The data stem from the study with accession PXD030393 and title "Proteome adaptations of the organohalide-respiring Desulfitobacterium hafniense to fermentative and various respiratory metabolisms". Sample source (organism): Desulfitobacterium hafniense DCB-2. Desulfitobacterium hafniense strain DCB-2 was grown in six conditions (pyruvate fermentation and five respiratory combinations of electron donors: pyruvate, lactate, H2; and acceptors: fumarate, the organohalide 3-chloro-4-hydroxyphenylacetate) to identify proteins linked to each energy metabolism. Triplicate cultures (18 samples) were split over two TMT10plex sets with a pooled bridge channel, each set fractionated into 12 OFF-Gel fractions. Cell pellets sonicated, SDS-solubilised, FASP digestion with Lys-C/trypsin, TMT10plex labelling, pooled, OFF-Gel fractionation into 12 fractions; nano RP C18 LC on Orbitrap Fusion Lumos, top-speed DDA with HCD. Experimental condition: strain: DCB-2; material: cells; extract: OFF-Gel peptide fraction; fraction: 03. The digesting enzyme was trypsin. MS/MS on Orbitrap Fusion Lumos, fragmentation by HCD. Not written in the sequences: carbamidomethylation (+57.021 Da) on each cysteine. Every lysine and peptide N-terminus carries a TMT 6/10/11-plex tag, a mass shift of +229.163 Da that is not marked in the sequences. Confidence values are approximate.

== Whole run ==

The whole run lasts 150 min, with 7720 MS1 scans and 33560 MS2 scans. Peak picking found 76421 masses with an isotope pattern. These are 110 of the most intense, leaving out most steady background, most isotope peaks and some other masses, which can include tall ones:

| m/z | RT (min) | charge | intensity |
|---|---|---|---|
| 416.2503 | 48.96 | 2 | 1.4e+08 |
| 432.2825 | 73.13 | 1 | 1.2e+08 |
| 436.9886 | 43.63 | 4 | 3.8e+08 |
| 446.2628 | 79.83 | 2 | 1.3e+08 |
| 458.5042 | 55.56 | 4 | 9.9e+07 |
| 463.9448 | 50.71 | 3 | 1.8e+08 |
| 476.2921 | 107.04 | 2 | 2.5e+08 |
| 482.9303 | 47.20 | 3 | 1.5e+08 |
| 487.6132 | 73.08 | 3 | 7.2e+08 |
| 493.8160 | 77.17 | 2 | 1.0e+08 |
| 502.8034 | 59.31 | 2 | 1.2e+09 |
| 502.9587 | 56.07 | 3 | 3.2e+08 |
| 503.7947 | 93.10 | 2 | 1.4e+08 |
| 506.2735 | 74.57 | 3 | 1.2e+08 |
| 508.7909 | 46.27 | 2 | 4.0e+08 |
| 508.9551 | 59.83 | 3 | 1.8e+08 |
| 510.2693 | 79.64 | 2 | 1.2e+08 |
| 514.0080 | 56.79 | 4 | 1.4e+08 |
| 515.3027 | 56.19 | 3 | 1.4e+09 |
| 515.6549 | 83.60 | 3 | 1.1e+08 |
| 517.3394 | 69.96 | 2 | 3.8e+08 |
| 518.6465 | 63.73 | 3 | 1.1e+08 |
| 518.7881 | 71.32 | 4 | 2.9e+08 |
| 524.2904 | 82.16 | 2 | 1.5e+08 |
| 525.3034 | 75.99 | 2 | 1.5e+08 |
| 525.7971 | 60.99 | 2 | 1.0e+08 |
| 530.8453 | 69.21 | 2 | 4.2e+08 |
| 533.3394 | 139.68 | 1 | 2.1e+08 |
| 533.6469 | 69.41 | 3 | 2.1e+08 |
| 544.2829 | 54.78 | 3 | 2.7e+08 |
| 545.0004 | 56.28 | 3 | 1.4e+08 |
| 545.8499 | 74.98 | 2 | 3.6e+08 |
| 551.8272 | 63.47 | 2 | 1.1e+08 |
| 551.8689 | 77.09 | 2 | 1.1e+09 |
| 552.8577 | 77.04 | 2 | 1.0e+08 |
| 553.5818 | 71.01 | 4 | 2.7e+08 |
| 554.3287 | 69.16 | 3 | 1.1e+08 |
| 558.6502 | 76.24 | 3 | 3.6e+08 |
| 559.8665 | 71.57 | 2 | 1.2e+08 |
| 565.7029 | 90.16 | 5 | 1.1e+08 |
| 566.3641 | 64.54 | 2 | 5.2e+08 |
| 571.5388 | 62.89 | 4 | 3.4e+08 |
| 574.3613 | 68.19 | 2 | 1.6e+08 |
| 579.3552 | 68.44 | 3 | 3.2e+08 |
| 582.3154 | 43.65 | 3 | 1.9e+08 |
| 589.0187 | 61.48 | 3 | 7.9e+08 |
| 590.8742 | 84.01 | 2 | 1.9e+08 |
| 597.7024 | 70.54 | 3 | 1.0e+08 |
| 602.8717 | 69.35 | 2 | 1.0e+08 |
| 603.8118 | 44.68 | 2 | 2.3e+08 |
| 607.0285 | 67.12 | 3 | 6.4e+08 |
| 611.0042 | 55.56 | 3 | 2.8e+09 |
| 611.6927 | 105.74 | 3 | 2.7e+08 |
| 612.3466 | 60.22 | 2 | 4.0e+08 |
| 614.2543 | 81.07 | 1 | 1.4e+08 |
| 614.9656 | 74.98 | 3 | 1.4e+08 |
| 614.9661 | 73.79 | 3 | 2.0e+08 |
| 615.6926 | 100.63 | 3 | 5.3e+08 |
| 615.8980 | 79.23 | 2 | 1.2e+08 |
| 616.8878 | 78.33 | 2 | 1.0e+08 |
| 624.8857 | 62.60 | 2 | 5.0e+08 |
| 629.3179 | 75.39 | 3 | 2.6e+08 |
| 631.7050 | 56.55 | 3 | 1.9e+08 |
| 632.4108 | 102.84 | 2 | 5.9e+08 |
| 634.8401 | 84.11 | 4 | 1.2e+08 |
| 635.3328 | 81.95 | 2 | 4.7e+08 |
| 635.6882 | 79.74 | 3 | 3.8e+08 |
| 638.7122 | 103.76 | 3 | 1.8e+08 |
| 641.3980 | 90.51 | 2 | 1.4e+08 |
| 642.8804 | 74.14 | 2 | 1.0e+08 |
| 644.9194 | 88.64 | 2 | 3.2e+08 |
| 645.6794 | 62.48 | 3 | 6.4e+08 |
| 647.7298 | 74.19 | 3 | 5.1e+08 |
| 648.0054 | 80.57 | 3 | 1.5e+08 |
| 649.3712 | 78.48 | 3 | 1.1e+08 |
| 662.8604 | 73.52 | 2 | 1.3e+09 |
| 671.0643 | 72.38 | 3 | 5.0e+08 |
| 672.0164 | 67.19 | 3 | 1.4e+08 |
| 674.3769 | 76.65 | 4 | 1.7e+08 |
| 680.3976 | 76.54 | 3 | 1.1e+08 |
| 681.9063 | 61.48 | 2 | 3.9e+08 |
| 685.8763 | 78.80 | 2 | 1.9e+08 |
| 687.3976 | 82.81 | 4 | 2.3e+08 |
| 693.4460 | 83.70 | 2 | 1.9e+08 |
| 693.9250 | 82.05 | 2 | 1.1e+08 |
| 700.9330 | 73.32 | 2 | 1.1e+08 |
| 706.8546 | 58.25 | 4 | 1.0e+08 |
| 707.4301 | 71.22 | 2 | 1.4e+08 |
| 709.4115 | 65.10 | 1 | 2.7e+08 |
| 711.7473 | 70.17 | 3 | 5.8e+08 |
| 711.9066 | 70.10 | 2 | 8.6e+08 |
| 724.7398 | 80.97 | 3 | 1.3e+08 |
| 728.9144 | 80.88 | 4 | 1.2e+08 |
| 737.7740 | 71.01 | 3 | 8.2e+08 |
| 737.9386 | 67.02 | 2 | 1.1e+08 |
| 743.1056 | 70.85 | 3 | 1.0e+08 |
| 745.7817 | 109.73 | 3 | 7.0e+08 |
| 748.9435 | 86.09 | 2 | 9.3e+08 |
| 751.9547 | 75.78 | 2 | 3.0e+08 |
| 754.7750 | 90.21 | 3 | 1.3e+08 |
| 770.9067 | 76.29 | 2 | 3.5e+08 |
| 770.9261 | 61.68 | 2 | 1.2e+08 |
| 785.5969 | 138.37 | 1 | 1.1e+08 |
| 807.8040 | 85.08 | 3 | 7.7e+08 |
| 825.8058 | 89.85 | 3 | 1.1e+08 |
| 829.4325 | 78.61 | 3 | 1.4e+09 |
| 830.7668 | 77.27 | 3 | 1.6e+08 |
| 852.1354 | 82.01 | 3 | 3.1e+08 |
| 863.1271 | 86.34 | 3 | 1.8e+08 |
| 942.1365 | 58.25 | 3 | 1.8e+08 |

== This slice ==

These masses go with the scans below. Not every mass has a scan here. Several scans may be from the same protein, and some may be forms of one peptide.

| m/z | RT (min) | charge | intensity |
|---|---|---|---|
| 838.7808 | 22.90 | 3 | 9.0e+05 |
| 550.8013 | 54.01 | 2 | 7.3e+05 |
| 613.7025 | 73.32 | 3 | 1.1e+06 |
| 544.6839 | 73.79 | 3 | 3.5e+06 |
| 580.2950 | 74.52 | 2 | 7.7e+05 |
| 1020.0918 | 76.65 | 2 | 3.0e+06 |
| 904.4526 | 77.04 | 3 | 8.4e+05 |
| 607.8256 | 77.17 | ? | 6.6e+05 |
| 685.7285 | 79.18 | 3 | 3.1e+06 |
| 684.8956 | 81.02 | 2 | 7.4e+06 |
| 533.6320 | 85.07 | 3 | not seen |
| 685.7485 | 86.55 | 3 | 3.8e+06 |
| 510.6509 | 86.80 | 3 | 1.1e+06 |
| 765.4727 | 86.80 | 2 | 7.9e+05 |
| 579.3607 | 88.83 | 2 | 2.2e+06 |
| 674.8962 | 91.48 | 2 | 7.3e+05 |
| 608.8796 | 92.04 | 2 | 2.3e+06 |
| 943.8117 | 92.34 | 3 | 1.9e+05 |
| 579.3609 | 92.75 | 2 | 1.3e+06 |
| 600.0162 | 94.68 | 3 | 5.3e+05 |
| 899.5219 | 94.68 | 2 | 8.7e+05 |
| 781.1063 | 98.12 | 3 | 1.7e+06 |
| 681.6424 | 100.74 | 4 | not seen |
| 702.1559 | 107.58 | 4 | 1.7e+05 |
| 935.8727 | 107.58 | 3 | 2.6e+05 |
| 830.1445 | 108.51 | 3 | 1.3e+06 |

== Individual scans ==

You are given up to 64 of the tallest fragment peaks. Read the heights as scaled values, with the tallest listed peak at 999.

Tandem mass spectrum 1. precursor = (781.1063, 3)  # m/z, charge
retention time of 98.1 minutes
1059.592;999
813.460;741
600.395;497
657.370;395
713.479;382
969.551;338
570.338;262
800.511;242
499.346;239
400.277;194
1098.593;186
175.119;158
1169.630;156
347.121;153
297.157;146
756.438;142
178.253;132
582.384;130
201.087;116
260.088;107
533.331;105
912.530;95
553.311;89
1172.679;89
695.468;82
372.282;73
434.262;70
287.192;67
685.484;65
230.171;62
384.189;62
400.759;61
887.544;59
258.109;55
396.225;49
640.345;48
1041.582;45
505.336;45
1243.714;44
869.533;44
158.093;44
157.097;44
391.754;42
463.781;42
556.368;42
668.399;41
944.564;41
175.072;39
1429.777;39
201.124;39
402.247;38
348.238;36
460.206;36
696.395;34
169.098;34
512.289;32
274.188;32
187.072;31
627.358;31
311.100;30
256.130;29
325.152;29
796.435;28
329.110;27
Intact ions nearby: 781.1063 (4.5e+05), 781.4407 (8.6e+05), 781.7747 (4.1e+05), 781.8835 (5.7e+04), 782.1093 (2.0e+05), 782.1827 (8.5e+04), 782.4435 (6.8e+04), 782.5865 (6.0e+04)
Fragment ions: [(157.097, "int(GV)"), (158.093, "y1-NH3"), (169.098, "int(PA)"), (175.072, "int(SS)"), (175.119, "y1"), (187.072, "int(EG)"), (201.087, "int(AE)"), (201.124, "int(VT)"), (230.171, "cleaved tag"), (256.130, "int(SPA)"), (258.109, "int(AEG)"), (260.088, "int(SGD)"), (274.188, "y2"), (287.192, "b1"), (297.157, "int(PAQ)"), (347.121, "int(SSGD)"), (372.282, "a2"), (384.189, "int(SPAQ)"), (396.225, "int(PAQV)"), (400.277, "b2"), (402.247, "y3"), (499.346, "b3"), (553.311, "y5-NH3"), (570.338, "y5"), (582.384, "b4-H2O"), (600.395, "b4"), (640.345, "y6-NH3"), (657.370, "y6"), (685.484, "a5"), (695.468, "b5-H2O"), (713.479, "b5"), (756.438, "y7"), (796.435, "y8-NH3"), (800.511, "b6"), (813.460, "y8"), (869.533, "b7-H2O"), (887.544, "b7"), (912.530, "y9"), (944.564, "b8"), (969.551, "y10"), (1041.582, "b9-H2O"), (1059.592, "b9"), (1098.593, "y11"), (1169.630, "y12"), (1172.679, "b10"), (1243.714, "b11"), (1429.777, "b13")]
Rank 1: GIVTISSGDIAEGVGVSPAQVR
Reliability: 0.99
Source protein: Redox-sensing transcriptional repressor Rex (rex, B8FVF9)

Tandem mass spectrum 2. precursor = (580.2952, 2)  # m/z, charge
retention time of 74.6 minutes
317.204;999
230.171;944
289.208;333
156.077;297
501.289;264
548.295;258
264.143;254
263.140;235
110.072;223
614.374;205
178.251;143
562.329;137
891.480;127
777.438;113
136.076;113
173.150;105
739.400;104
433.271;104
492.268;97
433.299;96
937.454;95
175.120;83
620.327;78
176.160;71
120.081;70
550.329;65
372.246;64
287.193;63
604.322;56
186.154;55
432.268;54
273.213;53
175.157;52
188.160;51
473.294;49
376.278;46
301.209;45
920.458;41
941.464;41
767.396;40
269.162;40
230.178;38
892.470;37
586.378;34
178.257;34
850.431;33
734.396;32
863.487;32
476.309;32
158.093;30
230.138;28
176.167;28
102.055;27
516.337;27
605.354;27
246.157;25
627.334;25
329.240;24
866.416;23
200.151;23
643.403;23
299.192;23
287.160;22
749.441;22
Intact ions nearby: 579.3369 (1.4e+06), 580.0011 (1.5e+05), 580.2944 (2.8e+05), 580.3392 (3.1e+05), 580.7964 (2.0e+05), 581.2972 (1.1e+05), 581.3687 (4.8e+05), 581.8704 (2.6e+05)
Fragment ions: [(120.081, "immonium F"), (158.093, "y1-NH3"), (175.120, "y1"), (230.171, "cleaved tag"), (246.157, "y2"), (492.268, "b2"), (548.295, "p-CH4SO++"), (604.322, "y5-CH4SO"), (620.327, "b3"), (739.400, "a4"), (767.396, "b4"), (850.431, "b5-CH4SO")]
Rank 1: FDQFM[+15.9949]AR
Reliability: 0.90
Source protein: Methicillin resistance protein (Dhaf_4843, B8FZ86)

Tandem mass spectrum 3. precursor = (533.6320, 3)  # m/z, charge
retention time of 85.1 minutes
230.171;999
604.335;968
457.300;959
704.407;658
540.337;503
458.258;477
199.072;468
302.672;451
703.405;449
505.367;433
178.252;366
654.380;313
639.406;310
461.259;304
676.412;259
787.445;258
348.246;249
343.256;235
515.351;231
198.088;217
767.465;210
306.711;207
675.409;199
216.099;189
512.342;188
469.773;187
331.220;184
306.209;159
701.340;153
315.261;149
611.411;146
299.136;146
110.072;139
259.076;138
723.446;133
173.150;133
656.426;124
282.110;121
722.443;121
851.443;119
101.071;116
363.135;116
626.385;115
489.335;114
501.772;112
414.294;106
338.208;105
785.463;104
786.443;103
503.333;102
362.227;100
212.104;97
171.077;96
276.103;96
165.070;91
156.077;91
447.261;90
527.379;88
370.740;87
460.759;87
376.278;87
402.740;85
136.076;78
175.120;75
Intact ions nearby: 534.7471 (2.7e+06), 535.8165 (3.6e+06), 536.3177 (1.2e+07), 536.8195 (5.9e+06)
Fragment ions: [(110.072, "immonium H"), (136.076, "immonium Y"), (175.120, "y1"), (230.171, "cleaved tag"), (414.294, "b2"), (527.379, "b3"), (656.426, "b4"), (701.340, "y5"), (785.463, "b5")]
Rank 1: AILEELPEHYR
Reliability: 0.50
Source protein: RNA polymerase, sigma-24 subunit, ECF subfamily (Dhaf_0756, B8FW34), if the peptide is right

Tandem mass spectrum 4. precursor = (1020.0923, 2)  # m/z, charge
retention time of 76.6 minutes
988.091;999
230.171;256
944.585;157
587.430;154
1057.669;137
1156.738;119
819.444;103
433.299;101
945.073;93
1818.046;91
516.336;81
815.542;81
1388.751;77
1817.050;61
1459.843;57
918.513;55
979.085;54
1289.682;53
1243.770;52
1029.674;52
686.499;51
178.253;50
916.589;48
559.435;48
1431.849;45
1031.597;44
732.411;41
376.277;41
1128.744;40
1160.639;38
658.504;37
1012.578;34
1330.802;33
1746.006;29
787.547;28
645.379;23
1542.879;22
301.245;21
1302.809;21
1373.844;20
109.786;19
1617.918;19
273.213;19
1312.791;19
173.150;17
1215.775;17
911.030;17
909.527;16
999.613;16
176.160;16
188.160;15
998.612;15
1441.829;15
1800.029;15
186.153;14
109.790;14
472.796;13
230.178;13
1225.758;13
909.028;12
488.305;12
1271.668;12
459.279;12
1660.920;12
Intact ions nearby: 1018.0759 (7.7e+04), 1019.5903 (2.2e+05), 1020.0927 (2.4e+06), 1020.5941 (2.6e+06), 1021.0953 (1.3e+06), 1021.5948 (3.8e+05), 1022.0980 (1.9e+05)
Fragment ions: [(230.171, "cleaved tag"), (376.277, "y1"), (433.299, "y2"), (516.336, "y3-CH4SO"), (559.435, "a1"), (587.430, "b1"), (645.379, "y4-CH4SO"), (658.504, "a2"), (686.499, "b2"), (732.411, "y5-CH4SO"), (787.547, "a3"), (815.542, "b3"), (819.444, "y6-CH4SO"), (916.589, "a4"), (918.513, "y7-CH4SO"), (944.585, "b4"), (988.091, "p-CH4SO++"), (1029.674, "a5"), (1031.597, "y8-CH4SO"), (1057.669, "b5"), (1128.744, "a6"), (1156.738, "b6"), (1160.639, "y9-CH4SO"), (1215.775, "a7"), (1225.758, "b7-H2O"), (1243.770, "b7"), (1289.682, "y10-CH4SO"), (1302.809, "a8"), (1312.791, "b8-H2O"), (1330.802, "b8"), (1388.751, "y11-CH4SO"), (1431.849, "a9"), (1441.829, "b9-H2O"), (1459.843, "b9"), (1542.879, "b10-CH4SO")]
Rank 1: KVEELVSSEM[+15.9949]GK
Reliability: 0.99
Source protein: Nucleoid-associated protein Dhaf_0051 (Dhaf_0051, B8FY15)

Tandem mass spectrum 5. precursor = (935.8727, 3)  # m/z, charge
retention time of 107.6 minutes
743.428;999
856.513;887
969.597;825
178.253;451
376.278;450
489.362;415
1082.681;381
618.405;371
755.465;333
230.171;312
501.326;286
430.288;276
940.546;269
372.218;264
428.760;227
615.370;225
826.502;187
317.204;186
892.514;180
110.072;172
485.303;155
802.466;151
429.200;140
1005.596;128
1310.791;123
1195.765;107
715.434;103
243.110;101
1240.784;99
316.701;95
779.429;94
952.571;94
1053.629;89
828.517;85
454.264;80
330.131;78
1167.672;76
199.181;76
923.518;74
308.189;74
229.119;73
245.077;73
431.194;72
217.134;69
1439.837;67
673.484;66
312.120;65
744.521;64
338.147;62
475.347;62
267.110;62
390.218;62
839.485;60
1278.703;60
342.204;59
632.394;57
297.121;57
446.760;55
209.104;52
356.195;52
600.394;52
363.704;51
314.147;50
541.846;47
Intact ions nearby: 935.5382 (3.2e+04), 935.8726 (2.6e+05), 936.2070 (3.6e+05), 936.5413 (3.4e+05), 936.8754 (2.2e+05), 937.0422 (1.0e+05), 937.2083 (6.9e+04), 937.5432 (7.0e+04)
Fragment ions: [(110.072, "immonium H"), (209.104, "int(AH)"), (229.119, "int(ID)"), (230.171, "cleaved tag"), (243.110, "int(NQ)"), (245.077, "int(DE)"), (267.110, "int(HE)"), (314.147, "int(ANQ)"), (317.204, "b1"), (338.147, "int(AHE)"), (342.204, "int(IID)"), (356.195, "int(NQL)"), (376.278, "y1"), (429.200, "int(IDEA)"), (430.288, "b2"), (489.362, "y2"), (501.326, "b3"), (600.394, "y3-H2O"), (615.370, "b4"), (618.405, "y3"), (715.434, "a5"), (743.428, "b5"), (755.465, "y4"), (826.502, "y5"), (828.517, "a6"), (839.485, "b6-NH3"), (856.513, "b6"), (923.518, "y6-NH3"), (940.546, "y6"), (952.571, "b7-NH3"), (969.597, "b7"), (1053.629, "y7"), (1082.681, "b8"), (1167.672, "y8"), (1195.765, "b9"), (1278.703, "y9-NH3"), (1310.791, "b10"), (1439.837, "b11")]
Rank 1: SIANQLIIIDEAQNLNAHELK
Reliability: 0.99
Source protein: PhoH family protein (Dhaf_3602, B8FQT2)

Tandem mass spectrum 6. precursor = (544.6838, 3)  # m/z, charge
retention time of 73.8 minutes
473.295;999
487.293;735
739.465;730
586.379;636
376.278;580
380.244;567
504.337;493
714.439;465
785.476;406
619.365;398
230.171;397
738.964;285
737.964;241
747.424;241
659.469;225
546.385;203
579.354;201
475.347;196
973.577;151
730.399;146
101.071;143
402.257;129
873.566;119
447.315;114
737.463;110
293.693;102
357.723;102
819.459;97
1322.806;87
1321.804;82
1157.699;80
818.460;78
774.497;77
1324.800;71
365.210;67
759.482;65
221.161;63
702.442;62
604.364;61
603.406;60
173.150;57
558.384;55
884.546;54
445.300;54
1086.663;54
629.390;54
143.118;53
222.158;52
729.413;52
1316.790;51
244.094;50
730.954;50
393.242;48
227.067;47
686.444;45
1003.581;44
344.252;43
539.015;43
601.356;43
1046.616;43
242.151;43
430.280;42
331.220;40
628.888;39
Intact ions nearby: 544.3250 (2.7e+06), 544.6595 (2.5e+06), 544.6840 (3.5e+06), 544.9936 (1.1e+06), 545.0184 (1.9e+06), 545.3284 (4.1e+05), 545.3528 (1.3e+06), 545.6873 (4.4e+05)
Fragment ions: [(230.171, "cleaved tag"), (376.278, "y1"), (380.244, "b3++"), (475.347, "y2"), (487.293, "b5++"), (546.385, "y3"), (579.354, "b7++"), (628.888, "b8++"), (629.390, "b8++ isotope"), (659.469, "y4"), (759.482, "b3"), (774.497, "y5"), (873.566, "y6"), (973.577, "b5"), (1086.663, "b6"), (1157.699, "b7")]
Rank 1: KGDVDLAVK
Reliability: 0.99
Source protein: Peptide-binding protein (Dhaf_0254, B8G0Q3)

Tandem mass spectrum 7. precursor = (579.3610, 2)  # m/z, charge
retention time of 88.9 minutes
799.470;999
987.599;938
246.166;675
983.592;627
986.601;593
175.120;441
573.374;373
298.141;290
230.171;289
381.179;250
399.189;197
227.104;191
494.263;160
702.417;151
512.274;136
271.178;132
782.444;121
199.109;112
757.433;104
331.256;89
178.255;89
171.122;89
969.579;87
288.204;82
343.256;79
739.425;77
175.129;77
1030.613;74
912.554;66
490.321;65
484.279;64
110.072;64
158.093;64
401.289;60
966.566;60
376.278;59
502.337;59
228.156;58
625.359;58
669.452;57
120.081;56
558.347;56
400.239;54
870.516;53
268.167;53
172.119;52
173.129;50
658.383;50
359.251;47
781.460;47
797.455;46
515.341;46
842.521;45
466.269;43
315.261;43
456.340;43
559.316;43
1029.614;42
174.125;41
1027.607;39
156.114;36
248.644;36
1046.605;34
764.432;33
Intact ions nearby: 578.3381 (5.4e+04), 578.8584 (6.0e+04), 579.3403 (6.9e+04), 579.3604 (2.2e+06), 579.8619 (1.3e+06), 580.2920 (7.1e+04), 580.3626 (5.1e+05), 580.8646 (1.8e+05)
Fragment ions: -
Rank 1: unidentified

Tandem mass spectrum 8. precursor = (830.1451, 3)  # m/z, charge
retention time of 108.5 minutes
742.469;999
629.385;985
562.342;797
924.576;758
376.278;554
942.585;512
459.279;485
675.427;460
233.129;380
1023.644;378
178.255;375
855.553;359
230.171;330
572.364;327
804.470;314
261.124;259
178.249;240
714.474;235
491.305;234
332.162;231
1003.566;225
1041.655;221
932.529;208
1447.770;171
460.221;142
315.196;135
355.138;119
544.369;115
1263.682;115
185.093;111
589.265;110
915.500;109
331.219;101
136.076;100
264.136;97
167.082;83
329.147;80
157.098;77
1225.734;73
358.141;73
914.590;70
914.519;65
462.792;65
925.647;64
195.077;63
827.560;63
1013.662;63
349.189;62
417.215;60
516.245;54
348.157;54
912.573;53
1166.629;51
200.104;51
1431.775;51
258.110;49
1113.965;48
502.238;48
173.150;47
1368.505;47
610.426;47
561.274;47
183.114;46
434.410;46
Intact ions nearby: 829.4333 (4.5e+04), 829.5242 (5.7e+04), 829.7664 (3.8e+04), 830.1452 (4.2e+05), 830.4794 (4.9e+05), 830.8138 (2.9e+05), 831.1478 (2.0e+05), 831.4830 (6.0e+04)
Fragment ions: [(136.076, "immonium Y"), (157.098, "int(PS-CO)"), (167.082, "int(PS-H2O)"), (185.093, "int(PS)"), (200.104, "int(AQ)"), (230.171, "cleaved tag"), (233.129, "int(PY-CO)"), (258.110, "int(QE)"), (261.124, "int(PY)"), (329.147, "int(AQE)"), (331.219, "b1"), (332.162, "int(PYA)"), (348.157, "int(SPY)"), (376.278, "y1"), (459.279, "b2"), (460.221, "int(PYAQ)"), (491.305, "y2"), (516.245, "int(PSPYA)"), (544.369, "a3"), (562.342, "y3"), (572.364, "b3"), (589.265, "int(PYAQE)"), (629.385, "b4"), (675.427, "y4"), (714.474, "a5"), (742.469, "b5"), (804.470, "y5"), (827.560, "a6"), (855.553, "b6"), (914.519, "y6-H2O"), (914.590, "a7"), (915.500, "y6-NH3"), (924.576, "b7-H2O"), (932.529, "y6"), (942.585, "b7"), (1003.566, "y7"), (1013.662, "a8"), (1023.644, "b8-H2O"), (1041.655, "b8"), (1166.629, "y8"), (1225.734, "b10"), (1263.682, "y9"), (1447.770, "y11")]
Rank 1: TQIGIISVPSPYAQEIADK
Reliability: 0.99
Source protein: Redox-sensing transcriptional repressor Rex (rex, B8FVF9)

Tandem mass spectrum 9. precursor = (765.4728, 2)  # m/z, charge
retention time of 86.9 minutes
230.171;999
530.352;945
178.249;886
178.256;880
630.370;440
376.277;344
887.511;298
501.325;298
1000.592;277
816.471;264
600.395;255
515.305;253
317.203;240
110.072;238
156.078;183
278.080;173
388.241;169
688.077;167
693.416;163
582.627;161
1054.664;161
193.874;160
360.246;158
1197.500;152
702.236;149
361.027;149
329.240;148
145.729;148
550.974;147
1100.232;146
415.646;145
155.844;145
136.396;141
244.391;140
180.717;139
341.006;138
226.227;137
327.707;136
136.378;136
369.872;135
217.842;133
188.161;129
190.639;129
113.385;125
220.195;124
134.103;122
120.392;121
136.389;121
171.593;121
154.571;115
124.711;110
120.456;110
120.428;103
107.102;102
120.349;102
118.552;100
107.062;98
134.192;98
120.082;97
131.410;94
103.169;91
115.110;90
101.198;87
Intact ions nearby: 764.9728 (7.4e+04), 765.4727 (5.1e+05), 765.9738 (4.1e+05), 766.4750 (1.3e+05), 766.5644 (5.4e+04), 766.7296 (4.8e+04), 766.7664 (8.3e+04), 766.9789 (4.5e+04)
Fragment ions: [(230.171, "cleaved tag"), (317.203, "b1"), (360.246, "a2"), (376.277, "y1"), (388.241, "b2"), (501.325, "b3"), (530.352, "y3"), (630.370, "b4"), (816.471, "b6"), (887.511, "b7"), (1000.592, "b8")]
Rank 1: SALEVSALPGK
Reliability: 0.99
Source protein: DNA gyrase subunit B (gyrB, B8FXX0)

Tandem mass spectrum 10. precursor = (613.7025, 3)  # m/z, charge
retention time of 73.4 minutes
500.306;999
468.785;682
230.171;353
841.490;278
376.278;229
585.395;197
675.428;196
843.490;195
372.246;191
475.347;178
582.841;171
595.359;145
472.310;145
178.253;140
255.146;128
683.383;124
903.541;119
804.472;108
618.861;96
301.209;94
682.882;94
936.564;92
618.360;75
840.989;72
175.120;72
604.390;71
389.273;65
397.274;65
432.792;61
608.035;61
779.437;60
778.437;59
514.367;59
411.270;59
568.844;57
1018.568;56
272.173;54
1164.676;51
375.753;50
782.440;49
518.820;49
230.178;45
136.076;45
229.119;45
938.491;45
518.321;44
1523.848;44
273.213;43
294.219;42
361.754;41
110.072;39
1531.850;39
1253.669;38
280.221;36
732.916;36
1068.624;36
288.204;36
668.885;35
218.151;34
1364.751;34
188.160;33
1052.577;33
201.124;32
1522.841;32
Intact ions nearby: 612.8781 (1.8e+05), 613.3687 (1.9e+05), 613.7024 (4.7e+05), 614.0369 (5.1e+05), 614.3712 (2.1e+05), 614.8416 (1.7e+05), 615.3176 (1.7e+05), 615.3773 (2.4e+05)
Fragment ions: [(136.076, "immonium Y"), (230.171, "cleaved tag"), (294.219, "b1++"), (375.753, "b2++"), (376.278, "y1"), (411.270, "b3++"), (468.785, "b4++"), (475.347, "y2"), (518.321, "b5++"), (518.820, "b5++ isotope"), (582.841, "b6++"), (604.390, "y3"), (618.360, "b7++"), (618.861, "b7++ isotope"), (675.428, "y4"), (682.882, "b8++"), (683.383, "b8++ isotope"), (804.472, "y5"), (903.541, "y6"), (936.564, "b4"), (1018.568, "y7"), (1164.676, "b6"), (1364.751, "b8")]
Rank 1: KYADVEAEVK
Reliability: 0.99
Source protein: Formiminotransferase-cyclodeaminase (Dhaf_0556, B8FUX7)

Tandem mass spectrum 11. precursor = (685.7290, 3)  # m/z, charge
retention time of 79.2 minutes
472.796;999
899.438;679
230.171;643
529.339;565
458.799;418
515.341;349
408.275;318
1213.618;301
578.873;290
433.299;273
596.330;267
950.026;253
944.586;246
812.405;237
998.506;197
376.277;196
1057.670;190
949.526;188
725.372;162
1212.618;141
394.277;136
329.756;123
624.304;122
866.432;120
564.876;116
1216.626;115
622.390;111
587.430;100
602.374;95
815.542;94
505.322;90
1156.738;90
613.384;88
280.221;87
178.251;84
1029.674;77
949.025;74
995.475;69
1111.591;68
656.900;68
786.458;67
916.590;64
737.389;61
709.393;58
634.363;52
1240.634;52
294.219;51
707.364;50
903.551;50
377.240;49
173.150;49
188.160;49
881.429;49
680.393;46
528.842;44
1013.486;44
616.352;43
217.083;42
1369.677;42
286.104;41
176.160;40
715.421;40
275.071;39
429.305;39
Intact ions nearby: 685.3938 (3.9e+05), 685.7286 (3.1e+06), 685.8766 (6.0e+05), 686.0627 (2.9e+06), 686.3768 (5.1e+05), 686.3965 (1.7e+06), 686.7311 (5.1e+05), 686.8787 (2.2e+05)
Relative to scan 4, the neutral mass is about 16.00 Da heavier. Shared peaks include scan 4's b1, b3, b4, b5, b6, y1 and y2.
Fragment ions: [(217.083, "int(SE)"), (230.171, "cleaved tag"), (294.219, "b1++"), (376.277, "y1"), (408.275, "b3++"), (433.299, "y2"), (472.796, "b4++"), (529.339, "b5++"), (578.873, "b6++"), (587.430, "b1"), (596.330, "y3"), (613.384, "b7-H2O++"), (622.390, "b7++"), (656.900, "b8-H2O++"), (707.364, "y4-H2O"), (725.372, "y4"), (812.405, "y5"), (815.542, "b3"), (881.429, "y6-H2O"), (899.438, "y6"), (916.590, "a4"), (944.586, "b4"), (998.506, "y7"), (1029.674, "a5"), (1057.670, "b5"), (1111.591, "y8"), (1156.738, "b6"), (1240.634, "y9"), (1369.677, "y10")]
Rank 1: KVEELVSSEM[+31.9898]GK
Reliability: 0.90
Source protein: Nucleoid-associated protein Dhaf_0051 (Dhaf_0051, B8FY15)

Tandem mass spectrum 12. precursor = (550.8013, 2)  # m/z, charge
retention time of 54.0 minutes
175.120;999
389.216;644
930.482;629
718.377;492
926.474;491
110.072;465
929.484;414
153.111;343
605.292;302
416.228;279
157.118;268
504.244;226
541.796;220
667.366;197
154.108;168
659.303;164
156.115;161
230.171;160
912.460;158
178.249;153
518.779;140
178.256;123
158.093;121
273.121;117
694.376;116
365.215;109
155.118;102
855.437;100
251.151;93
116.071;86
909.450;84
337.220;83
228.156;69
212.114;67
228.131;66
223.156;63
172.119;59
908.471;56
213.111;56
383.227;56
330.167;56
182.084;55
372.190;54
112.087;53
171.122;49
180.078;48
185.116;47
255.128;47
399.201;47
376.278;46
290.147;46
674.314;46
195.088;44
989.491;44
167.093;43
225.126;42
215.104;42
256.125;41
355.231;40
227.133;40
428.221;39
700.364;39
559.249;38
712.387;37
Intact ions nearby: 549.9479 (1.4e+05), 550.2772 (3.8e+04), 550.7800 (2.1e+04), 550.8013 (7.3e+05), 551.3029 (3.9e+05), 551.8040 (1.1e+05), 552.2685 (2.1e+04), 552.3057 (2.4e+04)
Fragment ions: [(110.072, "immonium H"), (112.087, "immonium R-NH3"), (158.093, "y1-NH3"), (175.120, "y1"), (215.104, "int(DV)"), (230.171, "cleaved tag"), (273.121, "y2-NH3"), (290.147, "y2"), (330.167, "int(LTD)"), (355.231, "a1"), (372.190, "y3-NH3"), (383.227, "b1"), (389.216, "y3"), (504.244, "y4"), (541.796, "p-H2O++"), (605.292, "y5"), (694.376, "b4-H2O"), (700.364, "y6-H2O"), (712.387, "b4"), (718.377, "y6"), (908.471, "b6-H2O")]
Rank 1: H[+15.9949]LTDVDR
Reliability: 0.90
Source protein: Redox-sensing transcriptional repressor Rex (rex, B8FVF9)

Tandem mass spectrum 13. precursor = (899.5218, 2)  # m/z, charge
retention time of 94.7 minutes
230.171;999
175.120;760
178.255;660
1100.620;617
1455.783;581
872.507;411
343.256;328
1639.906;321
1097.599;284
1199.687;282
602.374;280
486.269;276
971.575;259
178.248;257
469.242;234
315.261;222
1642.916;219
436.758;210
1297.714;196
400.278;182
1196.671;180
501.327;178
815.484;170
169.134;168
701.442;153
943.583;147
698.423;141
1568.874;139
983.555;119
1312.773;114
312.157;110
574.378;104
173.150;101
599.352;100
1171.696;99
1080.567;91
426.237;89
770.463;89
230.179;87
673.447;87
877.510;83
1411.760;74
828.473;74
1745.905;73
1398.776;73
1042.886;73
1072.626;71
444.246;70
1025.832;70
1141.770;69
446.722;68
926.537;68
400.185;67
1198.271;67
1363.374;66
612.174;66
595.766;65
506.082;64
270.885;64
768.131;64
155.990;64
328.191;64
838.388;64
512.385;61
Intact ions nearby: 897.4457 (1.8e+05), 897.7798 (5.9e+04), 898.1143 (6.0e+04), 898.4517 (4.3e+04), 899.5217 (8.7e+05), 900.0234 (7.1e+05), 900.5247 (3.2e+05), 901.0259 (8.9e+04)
Fragment ions: [(175.120, "y1"), (230.171, "cleaved tag"), (312.157, "int(PVD)"), (315.261, "a1"), (343.256, "b1"), (400.185, "int(NGVE)"), (400.278, "b2"), (469.242, "y4-NH3"), (486.269, "y4"), (501.327, "b3"), (574.378, "a4"), (599.352, "y5"), (602.374, "b4"), (673.447, "a5"), (698.423, "y6"), (701.442, "b5"), (815.484, "b6"), (872.507, "b7"), (926.537, "y8"), (943.583, "a8"), (971.575, "b8"), (983.555, "y9"), (1072.626, "a9"), (1080.567, "y10-NH3"), (1097.599, "y10"), (1100.620, "b9"), (1171.696, "a10"), (1196.671, "y11"), (1199.687, "b10"), (1297.714, "y12"), (1312.773, "b11"), (1398.776, "y13"), (1455.783, "y14")]
Rank 1: IGTTVNGVEVLPVDR
Reliability: 0.99
Source protein: Redox-sensing transcriptional repressor Rex (rex, B8FVF9)

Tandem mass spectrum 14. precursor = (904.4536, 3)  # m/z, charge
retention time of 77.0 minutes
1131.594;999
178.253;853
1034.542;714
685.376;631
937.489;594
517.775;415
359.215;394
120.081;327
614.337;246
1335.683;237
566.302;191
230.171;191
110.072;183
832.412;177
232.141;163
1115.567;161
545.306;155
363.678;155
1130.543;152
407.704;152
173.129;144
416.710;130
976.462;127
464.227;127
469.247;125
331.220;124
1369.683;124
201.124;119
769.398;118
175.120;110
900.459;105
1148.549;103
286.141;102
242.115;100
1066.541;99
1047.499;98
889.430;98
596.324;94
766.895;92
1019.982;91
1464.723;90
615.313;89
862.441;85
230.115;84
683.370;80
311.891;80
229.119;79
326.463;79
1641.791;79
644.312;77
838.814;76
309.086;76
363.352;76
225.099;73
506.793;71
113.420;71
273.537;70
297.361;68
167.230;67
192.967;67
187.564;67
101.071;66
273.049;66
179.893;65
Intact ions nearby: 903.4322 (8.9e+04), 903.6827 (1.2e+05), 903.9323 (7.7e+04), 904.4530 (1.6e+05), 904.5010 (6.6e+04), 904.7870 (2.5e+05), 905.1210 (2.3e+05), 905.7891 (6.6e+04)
Fragment ions: [(110.072, "immonium H"), (120.081, "immonium F"), (173.129, "int(TV-CO)"), (175.120, "y1"), (201.124, "int(TV)"), (225.099, "int(SH)"), (229.119, "int(VE)"), (230.115, "int(GTA)"), (230.171, "cleaved tag"), (232.141, "y2"), (286.141, "int(VEG)"), (331.220, "a1"), (359.215, "b1"), (464.227, "int(PASHA)"), (469.247, "y9++"), (517.775, "y10++"), (545.306, "y5"), (566.302, "y11++"), (596.324, "b4-H2O"), (614.337, "b4"), (685.376, "b5"), (769.398, "y7"), (832.412, "b6"), (889.430, "b7"), (937.489, "y9"), (976.462, "b8"), (1034.542, "y10"), (1047.499, "b9"), (1130.543, "b10-H2O"), (1131.594, "y11"), (1148.549, "b10"), (1335.683, "y13"), (1369.683, "b13-CH4SO"), (1464.723, "y14")]
Rank 1: EPGTAM[+15.9949]GSATVEGFPPPASHAIEGR
Reliability: 0.99
Source protein: Prokaryotic membrane lipoprotein lipid attachment site profile (Dhaf_1288, B8G226)

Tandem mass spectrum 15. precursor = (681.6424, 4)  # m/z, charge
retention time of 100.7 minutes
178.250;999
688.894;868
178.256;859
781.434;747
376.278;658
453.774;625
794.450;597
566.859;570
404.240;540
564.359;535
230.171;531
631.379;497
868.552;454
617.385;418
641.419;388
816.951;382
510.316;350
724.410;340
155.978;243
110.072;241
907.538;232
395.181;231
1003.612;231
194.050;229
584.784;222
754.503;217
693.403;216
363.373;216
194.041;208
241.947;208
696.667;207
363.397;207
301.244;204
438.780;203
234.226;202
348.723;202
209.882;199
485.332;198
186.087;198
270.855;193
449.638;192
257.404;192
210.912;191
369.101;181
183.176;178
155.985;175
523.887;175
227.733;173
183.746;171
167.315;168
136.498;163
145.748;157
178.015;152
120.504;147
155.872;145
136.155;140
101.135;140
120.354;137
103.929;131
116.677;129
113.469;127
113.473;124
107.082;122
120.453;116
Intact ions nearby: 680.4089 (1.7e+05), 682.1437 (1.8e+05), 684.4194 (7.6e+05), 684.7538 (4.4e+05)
Fragment ions: [(110.072, "immonium H"), (230.171, "cleaved tag"), (376.278, "y1"), (404.240, "b5++"), (453.774, "b6++"), (510.316, "b7++"), (564.359, "y3"), (566.859, "b8++"), (631.379, "b9++"), (688.894, "b10++"), (693.403, "y4"), (724.410, "b11++"), (781.434, "b12++"), (794.450, "y5"), (816.951, "b13++"), (907.538, "y6")]
Rank 1: LQAHQVLLEN[+0.9840]ANAALLTETSK
Reliability: 0.98
Source protein: Ferredoxin (Dhaf_2795, B8FXA0)

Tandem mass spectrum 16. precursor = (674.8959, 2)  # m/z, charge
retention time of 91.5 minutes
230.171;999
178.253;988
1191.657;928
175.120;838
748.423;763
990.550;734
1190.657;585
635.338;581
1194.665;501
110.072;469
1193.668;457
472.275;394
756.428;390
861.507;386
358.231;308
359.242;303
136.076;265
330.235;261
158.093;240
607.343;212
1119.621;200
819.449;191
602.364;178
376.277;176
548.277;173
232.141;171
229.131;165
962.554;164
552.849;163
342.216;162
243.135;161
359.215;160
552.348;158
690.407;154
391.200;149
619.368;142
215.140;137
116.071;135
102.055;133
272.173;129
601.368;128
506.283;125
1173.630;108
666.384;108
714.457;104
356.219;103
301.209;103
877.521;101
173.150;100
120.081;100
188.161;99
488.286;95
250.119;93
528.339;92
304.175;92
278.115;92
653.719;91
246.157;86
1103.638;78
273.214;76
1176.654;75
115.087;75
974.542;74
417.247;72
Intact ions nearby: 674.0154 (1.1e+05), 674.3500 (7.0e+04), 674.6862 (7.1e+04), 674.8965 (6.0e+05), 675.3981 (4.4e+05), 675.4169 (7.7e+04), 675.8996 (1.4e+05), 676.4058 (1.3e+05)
Fragment ions: [(102.055, "immonium E"), (136.076, "immonium Y"), (158.093, "y1-NH3"), (175.120, "y1"), (229.131, "y2-NH3"), (230.171, "cleaved tag"), (246.157, "y2"), (330.235, "a1"), (342.216, "y3-NH3"), (356.219, "int(LLE)"), (358.231, "b1"), (359.242, "y3"), (391.200, "int(NYL)"), (472.275, "b2"), (488.286, "y4"), (601.368, "y5"), (607.343, "a3"), (635.338, "b3"), (666.384, "p-NH3++"), (714.457, "y6"), (748.423, "b4"), (861.507, "b5"), (877.521, "y7"), (962.554, "a6"), (974.542, "y8-NH3"), (990.550, "b6"), (1103.638, "b7")]
Rank 1: QNYLLEIAR
Reliability: 0.99
Source protein: ATP synthase subunit delta (atpH, B8FZ37)

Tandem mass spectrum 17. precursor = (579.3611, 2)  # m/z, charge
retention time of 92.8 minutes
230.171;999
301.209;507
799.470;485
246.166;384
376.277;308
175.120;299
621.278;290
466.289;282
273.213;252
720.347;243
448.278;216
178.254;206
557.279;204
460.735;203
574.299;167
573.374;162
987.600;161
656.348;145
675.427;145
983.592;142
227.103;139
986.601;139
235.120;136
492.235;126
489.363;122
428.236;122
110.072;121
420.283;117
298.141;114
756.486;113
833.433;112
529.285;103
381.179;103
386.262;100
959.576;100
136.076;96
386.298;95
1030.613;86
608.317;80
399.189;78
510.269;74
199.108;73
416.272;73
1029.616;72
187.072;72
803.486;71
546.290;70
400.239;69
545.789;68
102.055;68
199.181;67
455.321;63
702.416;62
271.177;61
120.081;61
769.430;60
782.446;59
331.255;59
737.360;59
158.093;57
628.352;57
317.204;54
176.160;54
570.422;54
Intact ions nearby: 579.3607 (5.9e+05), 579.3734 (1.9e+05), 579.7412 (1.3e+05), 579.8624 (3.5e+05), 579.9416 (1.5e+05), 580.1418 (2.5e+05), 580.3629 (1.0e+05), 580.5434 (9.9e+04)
Fragment ions: -
Rank 1: no confident match

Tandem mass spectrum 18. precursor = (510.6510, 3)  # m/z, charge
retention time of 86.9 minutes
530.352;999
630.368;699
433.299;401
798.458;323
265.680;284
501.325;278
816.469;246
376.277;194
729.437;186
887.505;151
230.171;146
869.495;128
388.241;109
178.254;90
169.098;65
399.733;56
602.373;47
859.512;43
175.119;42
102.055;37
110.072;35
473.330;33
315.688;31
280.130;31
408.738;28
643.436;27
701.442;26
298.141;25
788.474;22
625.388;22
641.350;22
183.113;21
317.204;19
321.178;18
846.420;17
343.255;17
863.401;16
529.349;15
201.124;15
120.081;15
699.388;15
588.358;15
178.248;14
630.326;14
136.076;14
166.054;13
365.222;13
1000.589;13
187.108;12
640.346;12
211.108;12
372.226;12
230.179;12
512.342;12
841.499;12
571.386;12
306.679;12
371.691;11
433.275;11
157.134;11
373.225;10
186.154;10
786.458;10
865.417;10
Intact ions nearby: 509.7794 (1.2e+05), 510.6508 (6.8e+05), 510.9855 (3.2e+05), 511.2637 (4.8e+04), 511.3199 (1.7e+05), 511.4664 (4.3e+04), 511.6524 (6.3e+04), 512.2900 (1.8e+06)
Same neutral mass as scan 9, in a different charge state and at about the same time. The peaks in common include scan 9's b2, b3, b4, b6, b7, b8, y1 and y3.
Fragment ions: [(102.055, "immonium E"), (169.098, "int(VS-H2O)"), (187.108, "int(VS)"), (230.171, "cleaved tag"), (265.680, "y3++"), (317.204, "b1"), (376.277, "y1"), (388.241, "b2"), (433.299, "y2"), (473.330, "a3"), (501.325, "b3"), (512.342, "y3-H2O"), (530.352, "y3"), (602.373, "a4"), (630.368, "b4"), (643.436, "y4"), (701.442, "a5"), (729.437, "b5"), (788.474, "a6"), (798.458, "b6-H2O"), (816.469, "b6"), (859.512, "a7"), (869.495, "b7-H2O"), (887.505, "b7"), (1000.589, "b8")]
Rank 1: SALEVSALPGK
Reliability: 0.99
Source protein: DNA gyrase subunit B (gyrB, B8FXX0)

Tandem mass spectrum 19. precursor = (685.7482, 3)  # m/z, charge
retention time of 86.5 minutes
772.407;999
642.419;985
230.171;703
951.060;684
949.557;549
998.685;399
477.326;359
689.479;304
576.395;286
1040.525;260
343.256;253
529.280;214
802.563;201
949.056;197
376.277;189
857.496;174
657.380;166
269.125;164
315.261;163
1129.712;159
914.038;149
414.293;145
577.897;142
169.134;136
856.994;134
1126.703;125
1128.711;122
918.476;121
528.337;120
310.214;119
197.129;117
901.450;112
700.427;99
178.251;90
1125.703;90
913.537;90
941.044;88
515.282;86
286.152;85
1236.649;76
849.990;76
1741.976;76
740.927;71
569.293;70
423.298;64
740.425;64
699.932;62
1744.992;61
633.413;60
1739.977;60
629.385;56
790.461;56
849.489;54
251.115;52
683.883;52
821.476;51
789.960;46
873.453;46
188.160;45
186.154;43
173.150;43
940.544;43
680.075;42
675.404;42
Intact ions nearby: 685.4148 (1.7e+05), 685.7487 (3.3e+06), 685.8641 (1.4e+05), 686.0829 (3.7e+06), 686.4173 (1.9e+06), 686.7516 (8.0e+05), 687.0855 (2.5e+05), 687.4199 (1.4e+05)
Fragment ions: [(169.134, "int(PV-CO)"), (197.129, "int(PV)"), (230.171, "cleaved tag"), (286.152, "int(ER)"), (310.214, "int(PVI)"), (315.261, "a1"), (343.256, "b1"), (376.277, "y1"), (414.293, "b2"), (423.298, "int(PVIL)"), (477.326, "y2"), (528.337, "b3"), (529.280, "b7++"), (569.293, "b8-NH3++"), (576.395, "y3"), (577.897, "y8++"), (629.385, "a4"), (633.413, "y9-H2O++"), (642.419, "y9++"), (657.380, "b4"), (680.075, "p-NH3+++"), (683.883, "b10++"), (689.479, "y4"), (699.932, "y10++"), (700.427, "y10++ isotope"), (740.425, "b11++"), (740.927, "b11++ isotope"), (772.407, "b5"), (789.960, "b12++"), (790.461, "b12++ isotope"), (802.563, "y5"), (821.476, "y12++"), (856.994, "y13++"), (857.496, "y13++ isotope"), (873.453, "a6"), (901.450, "b6"), (998.685, "y7"), (1040.525, "b7-NH3"), (1236.649, "b9-NH3")]
Rank 1: LANEDERPVILVTK
Reliability: 0.99
Source protein: PhoH family protein (Dhaf_3602, B8FQT2)

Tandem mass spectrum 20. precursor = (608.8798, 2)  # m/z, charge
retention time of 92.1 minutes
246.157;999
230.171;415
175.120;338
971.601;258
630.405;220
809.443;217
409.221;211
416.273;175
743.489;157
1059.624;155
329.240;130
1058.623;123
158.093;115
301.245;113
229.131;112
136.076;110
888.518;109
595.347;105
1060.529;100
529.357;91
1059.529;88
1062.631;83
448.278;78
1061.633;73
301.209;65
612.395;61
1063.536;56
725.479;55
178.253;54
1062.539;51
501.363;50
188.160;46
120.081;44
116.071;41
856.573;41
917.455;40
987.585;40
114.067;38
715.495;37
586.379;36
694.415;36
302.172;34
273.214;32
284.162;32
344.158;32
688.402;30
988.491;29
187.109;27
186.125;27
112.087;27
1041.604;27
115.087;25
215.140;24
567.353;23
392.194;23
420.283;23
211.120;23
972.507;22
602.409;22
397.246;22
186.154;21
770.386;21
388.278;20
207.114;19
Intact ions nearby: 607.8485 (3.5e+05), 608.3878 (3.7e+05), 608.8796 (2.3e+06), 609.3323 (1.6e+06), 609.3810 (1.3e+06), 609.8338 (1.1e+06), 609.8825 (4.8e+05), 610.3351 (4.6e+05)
Fragment ions: [(112.087, "immonium R-NH3"), (158.093, "y1-NH3"), (175.120, "y1"), (215.140, "int(IT)"), (229.131, "y2-NH3"), (230.171, "cleaved tag"), (246.157, "y2"), (284.162, "int(SIT-H2O)"), (301.245, "a1"), (302.172, "int(SIT)"), (329.240, "b1"), (344.158, "y3-NH3"), (388.278, "a2"), (416.273, "b2"), (501.363, "a3"), (529.357, "b3"), (602.409, "a4"), (612.395, "b4-H2O"), (630.405, "b4"), (688.402, "y6"), (715.495, "a5"), (725.479, "b5-H2O"), (743.489, "b5"), (856.573, "b6"), (888.518, "y8"), (971.601, "b7")]
Rank 1: VSITLIDAR
Reliability: 0.99
Source protein: DNA gyrase subunit B (gyrB, B8FXX0)
Probable co-eluting peptide: AFFVDYAR, 2+, precursor 609.33. Ions: y3 409.221, b2 448.278, b3 595.347, b4 694.415, y6 770.386, b5 809.443, y7 917.455, b6 972.507

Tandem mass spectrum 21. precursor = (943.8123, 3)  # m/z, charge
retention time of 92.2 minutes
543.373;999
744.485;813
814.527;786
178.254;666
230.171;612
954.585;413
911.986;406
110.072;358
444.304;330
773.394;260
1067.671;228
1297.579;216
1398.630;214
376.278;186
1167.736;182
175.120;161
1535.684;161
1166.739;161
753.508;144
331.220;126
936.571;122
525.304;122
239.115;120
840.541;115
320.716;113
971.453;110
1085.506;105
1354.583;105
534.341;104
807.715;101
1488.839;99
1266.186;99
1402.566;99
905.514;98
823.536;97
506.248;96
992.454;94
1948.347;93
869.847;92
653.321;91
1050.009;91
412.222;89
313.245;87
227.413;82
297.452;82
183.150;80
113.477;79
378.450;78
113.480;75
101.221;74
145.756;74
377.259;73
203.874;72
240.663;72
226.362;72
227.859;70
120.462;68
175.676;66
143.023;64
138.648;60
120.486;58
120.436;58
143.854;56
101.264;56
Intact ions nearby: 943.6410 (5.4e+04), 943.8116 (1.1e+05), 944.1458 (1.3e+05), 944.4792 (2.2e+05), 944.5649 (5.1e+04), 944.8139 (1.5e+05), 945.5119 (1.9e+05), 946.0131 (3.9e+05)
Fragment ions: [(110.072, "immonium H"), (175.120, "y1"), (230.171, "cleaved tag"), (331.220, "b1"), (412.222, "int(PLSN)"), (444.304, "b2"), (525.304, "int(PLSNI)"), (543.373, "b3"), (753.508, "b5"), (773.394, "y7"), (840.541, "b6"), (936.571, "b7-H2O"), (954.585, "b7"), (971.453, "y9-CH4SO"), (1067.671, "b8"), (1085.506, "y10-CH4SO"), (1166.739, "b9"), (1167.736, "b9 isotope")]
Rank 1: TLVPLSNIVHTM[+15.9949]ENM[+15.9949]DAGNLNER
Reliability: 0.90
Source protein: histidine kinase (Dhaf_1006, B8FYH9)

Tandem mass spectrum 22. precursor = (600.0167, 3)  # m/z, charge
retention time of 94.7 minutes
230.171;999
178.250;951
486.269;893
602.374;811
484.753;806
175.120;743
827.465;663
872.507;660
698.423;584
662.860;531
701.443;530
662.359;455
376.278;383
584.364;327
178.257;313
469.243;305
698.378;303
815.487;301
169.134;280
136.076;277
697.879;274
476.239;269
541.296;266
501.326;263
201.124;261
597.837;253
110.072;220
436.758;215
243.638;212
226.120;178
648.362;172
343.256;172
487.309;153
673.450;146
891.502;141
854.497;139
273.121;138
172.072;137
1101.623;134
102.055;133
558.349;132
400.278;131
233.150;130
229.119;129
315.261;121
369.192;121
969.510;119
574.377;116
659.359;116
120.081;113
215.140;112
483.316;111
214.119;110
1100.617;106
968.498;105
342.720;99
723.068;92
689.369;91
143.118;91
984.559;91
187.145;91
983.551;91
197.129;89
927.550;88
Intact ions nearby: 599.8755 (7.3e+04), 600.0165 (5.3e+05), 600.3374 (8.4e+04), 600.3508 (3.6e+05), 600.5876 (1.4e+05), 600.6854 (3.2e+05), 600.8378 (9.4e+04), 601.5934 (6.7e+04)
The same neutral mass as scan 13, at another charge and at about the same time. Shared peaks include scan 13's b5, b6, b7, b9, y1, y4, y6 and y9.
Fragment ions: [(102.055, "immonium E"), (169.134, "int(PV-CO)"), (172.072, "int(NG)"), (175.120, "y1"), (197.129, "int(PV)"), (201.124, "int(TV)"), (214.119, "int(VN)"), (229.119, "int(VE)"), (230.171, "cleaved tag"), (243.638, "y4++"), (273.121, "y2-NH3"), (315.261, "a1"), (343.256, "b1"), (400.278, "b2"), (469.243, "y4-NH3"), (483.316, "b3-H2O"), (486.269, "y4"), (501.326, "b3"), (574.377, "a4"), (584.364, "b4-H2O"), (602.374, "b4"), (673.450, "a5"), (698.423, "y6"), (701.443, "b5"), (815.487, "b6"), (827.465, "y7"), (854.497, "b7-H2O"), (872.507, "b7"), (983.551, "y9"), (984.559, "y9 isotope"), (1100.617, "b9"), (1101.623, "b9 isotope")]
Rank 1: IGTTVNGVEVLPVDR
Reliability: 0.99
Source protein: Redox-sensing transcriptional repressor Rex (rex, B8FVF9)

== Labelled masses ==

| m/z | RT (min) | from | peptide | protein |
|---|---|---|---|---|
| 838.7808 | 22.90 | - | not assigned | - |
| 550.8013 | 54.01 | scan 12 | H[+15.9949]LTDVDR | rex |
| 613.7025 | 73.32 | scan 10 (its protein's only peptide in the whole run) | KYADVEAEVK | Formiminotransferase-cyclodeaminase (B8FUX7) (rests on one peptide) |
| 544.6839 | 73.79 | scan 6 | KGDVDLAVK | Peptide-binding protein (B8G0Q3) |
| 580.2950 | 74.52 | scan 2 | FDQFM[+15.9949]AR | Methicillin resistance protein (B8FZ86) |
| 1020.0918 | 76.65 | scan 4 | KVEELVSSEM[+15.9949]GK | Nucleoid-associated protein Dhaf_0051 (B8FY15) |
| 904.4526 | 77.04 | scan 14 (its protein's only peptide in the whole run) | EPGTAM[+15.9949]GSATVEGFPPPASHAIEGR | Prokaryotic membrane lipoprotein lipid attachment site profile (B8G226) (rests on one peptide) |
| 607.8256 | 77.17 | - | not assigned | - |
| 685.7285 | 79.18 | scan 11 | KVEELVSSEM[+31.9898]GK | Nucleoid-associated protein Dhaf_0051 (B8FY15) |
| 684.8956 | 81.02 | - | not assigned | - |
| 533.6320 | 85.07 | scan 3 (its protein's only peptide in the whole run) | AILEELPEHYR (only a guess) | RNA polymerase, sigma-24 subunit, ECF subfamily (B8FW34), if the peptide is right (rests on one peptide) |
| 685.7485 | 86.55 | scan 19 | LANEDERPVILVTK | PhoH family protein (B8FQT2) |
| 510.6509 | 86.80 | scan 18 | SALEVSALPGK | gyrB |
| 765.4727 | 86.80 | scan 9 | SALEVSALPGK | gyrB |
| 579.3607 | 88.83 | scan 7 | not assigned | - |
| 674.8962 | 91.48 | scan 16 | QNYLLEIAR | atpH |
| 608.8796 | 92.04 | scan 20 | VSITLIDAR | gyrB |
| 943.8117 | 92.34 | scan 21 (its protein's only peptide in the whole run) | TLVPLSNIVHTM[+15.9949]ENM[+15.9949]DAGNLNER | histidine kinase (B8FYH9) (rests on one peptide) |
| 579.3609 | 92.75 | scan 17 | not assigned | - |
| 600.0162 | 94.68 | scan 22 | IGTTVNGVEVLPVDR | rex |
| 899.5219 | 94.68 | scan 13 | IGTTVNGVEVLPVDR | rex |
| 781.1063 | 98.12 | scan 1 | GIVTISSGDIAEGVGVSPAQVR | rex |
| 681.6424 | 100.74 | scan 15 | LQAHQVLLEN[+0.9840]ANAALLTETSK | Ferredoxin (B8FXA0) |
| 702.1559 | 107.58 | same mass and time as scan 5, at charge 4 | SIANQLIIIDEAQNLNAHELK | PhoH family protein (B8FQT2) |
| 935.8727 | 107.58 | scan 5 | SIANQLIIIDEAQNLNAHELK | PhoH family protein (B8FQT2) |
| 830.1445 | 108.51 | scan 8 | TQIGIISVPSPYAQEIADK | rex |

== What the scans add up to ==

- Scans 1, 8, 12, 13 and 22: 4 peptides of Redox-sensing transcriptional repressor Rex (rex, B8FVF9). These scans cover residues 20-26, 28-49, 122-136 and 146-164 of its 210 residues.
- Scans 5 and 19: 2 peptides of PhoH family protein (Dhaf_3602, B8FQT2). These scans cover residues 111-124 and 354-374 of its 441 residues.
- Scans 9, 18 and 20: 2 peptides of DNA gyrase subunit B (gyrB, B8FXX0). These scans cover residues 212-220 and 407-417 of its 644 residues.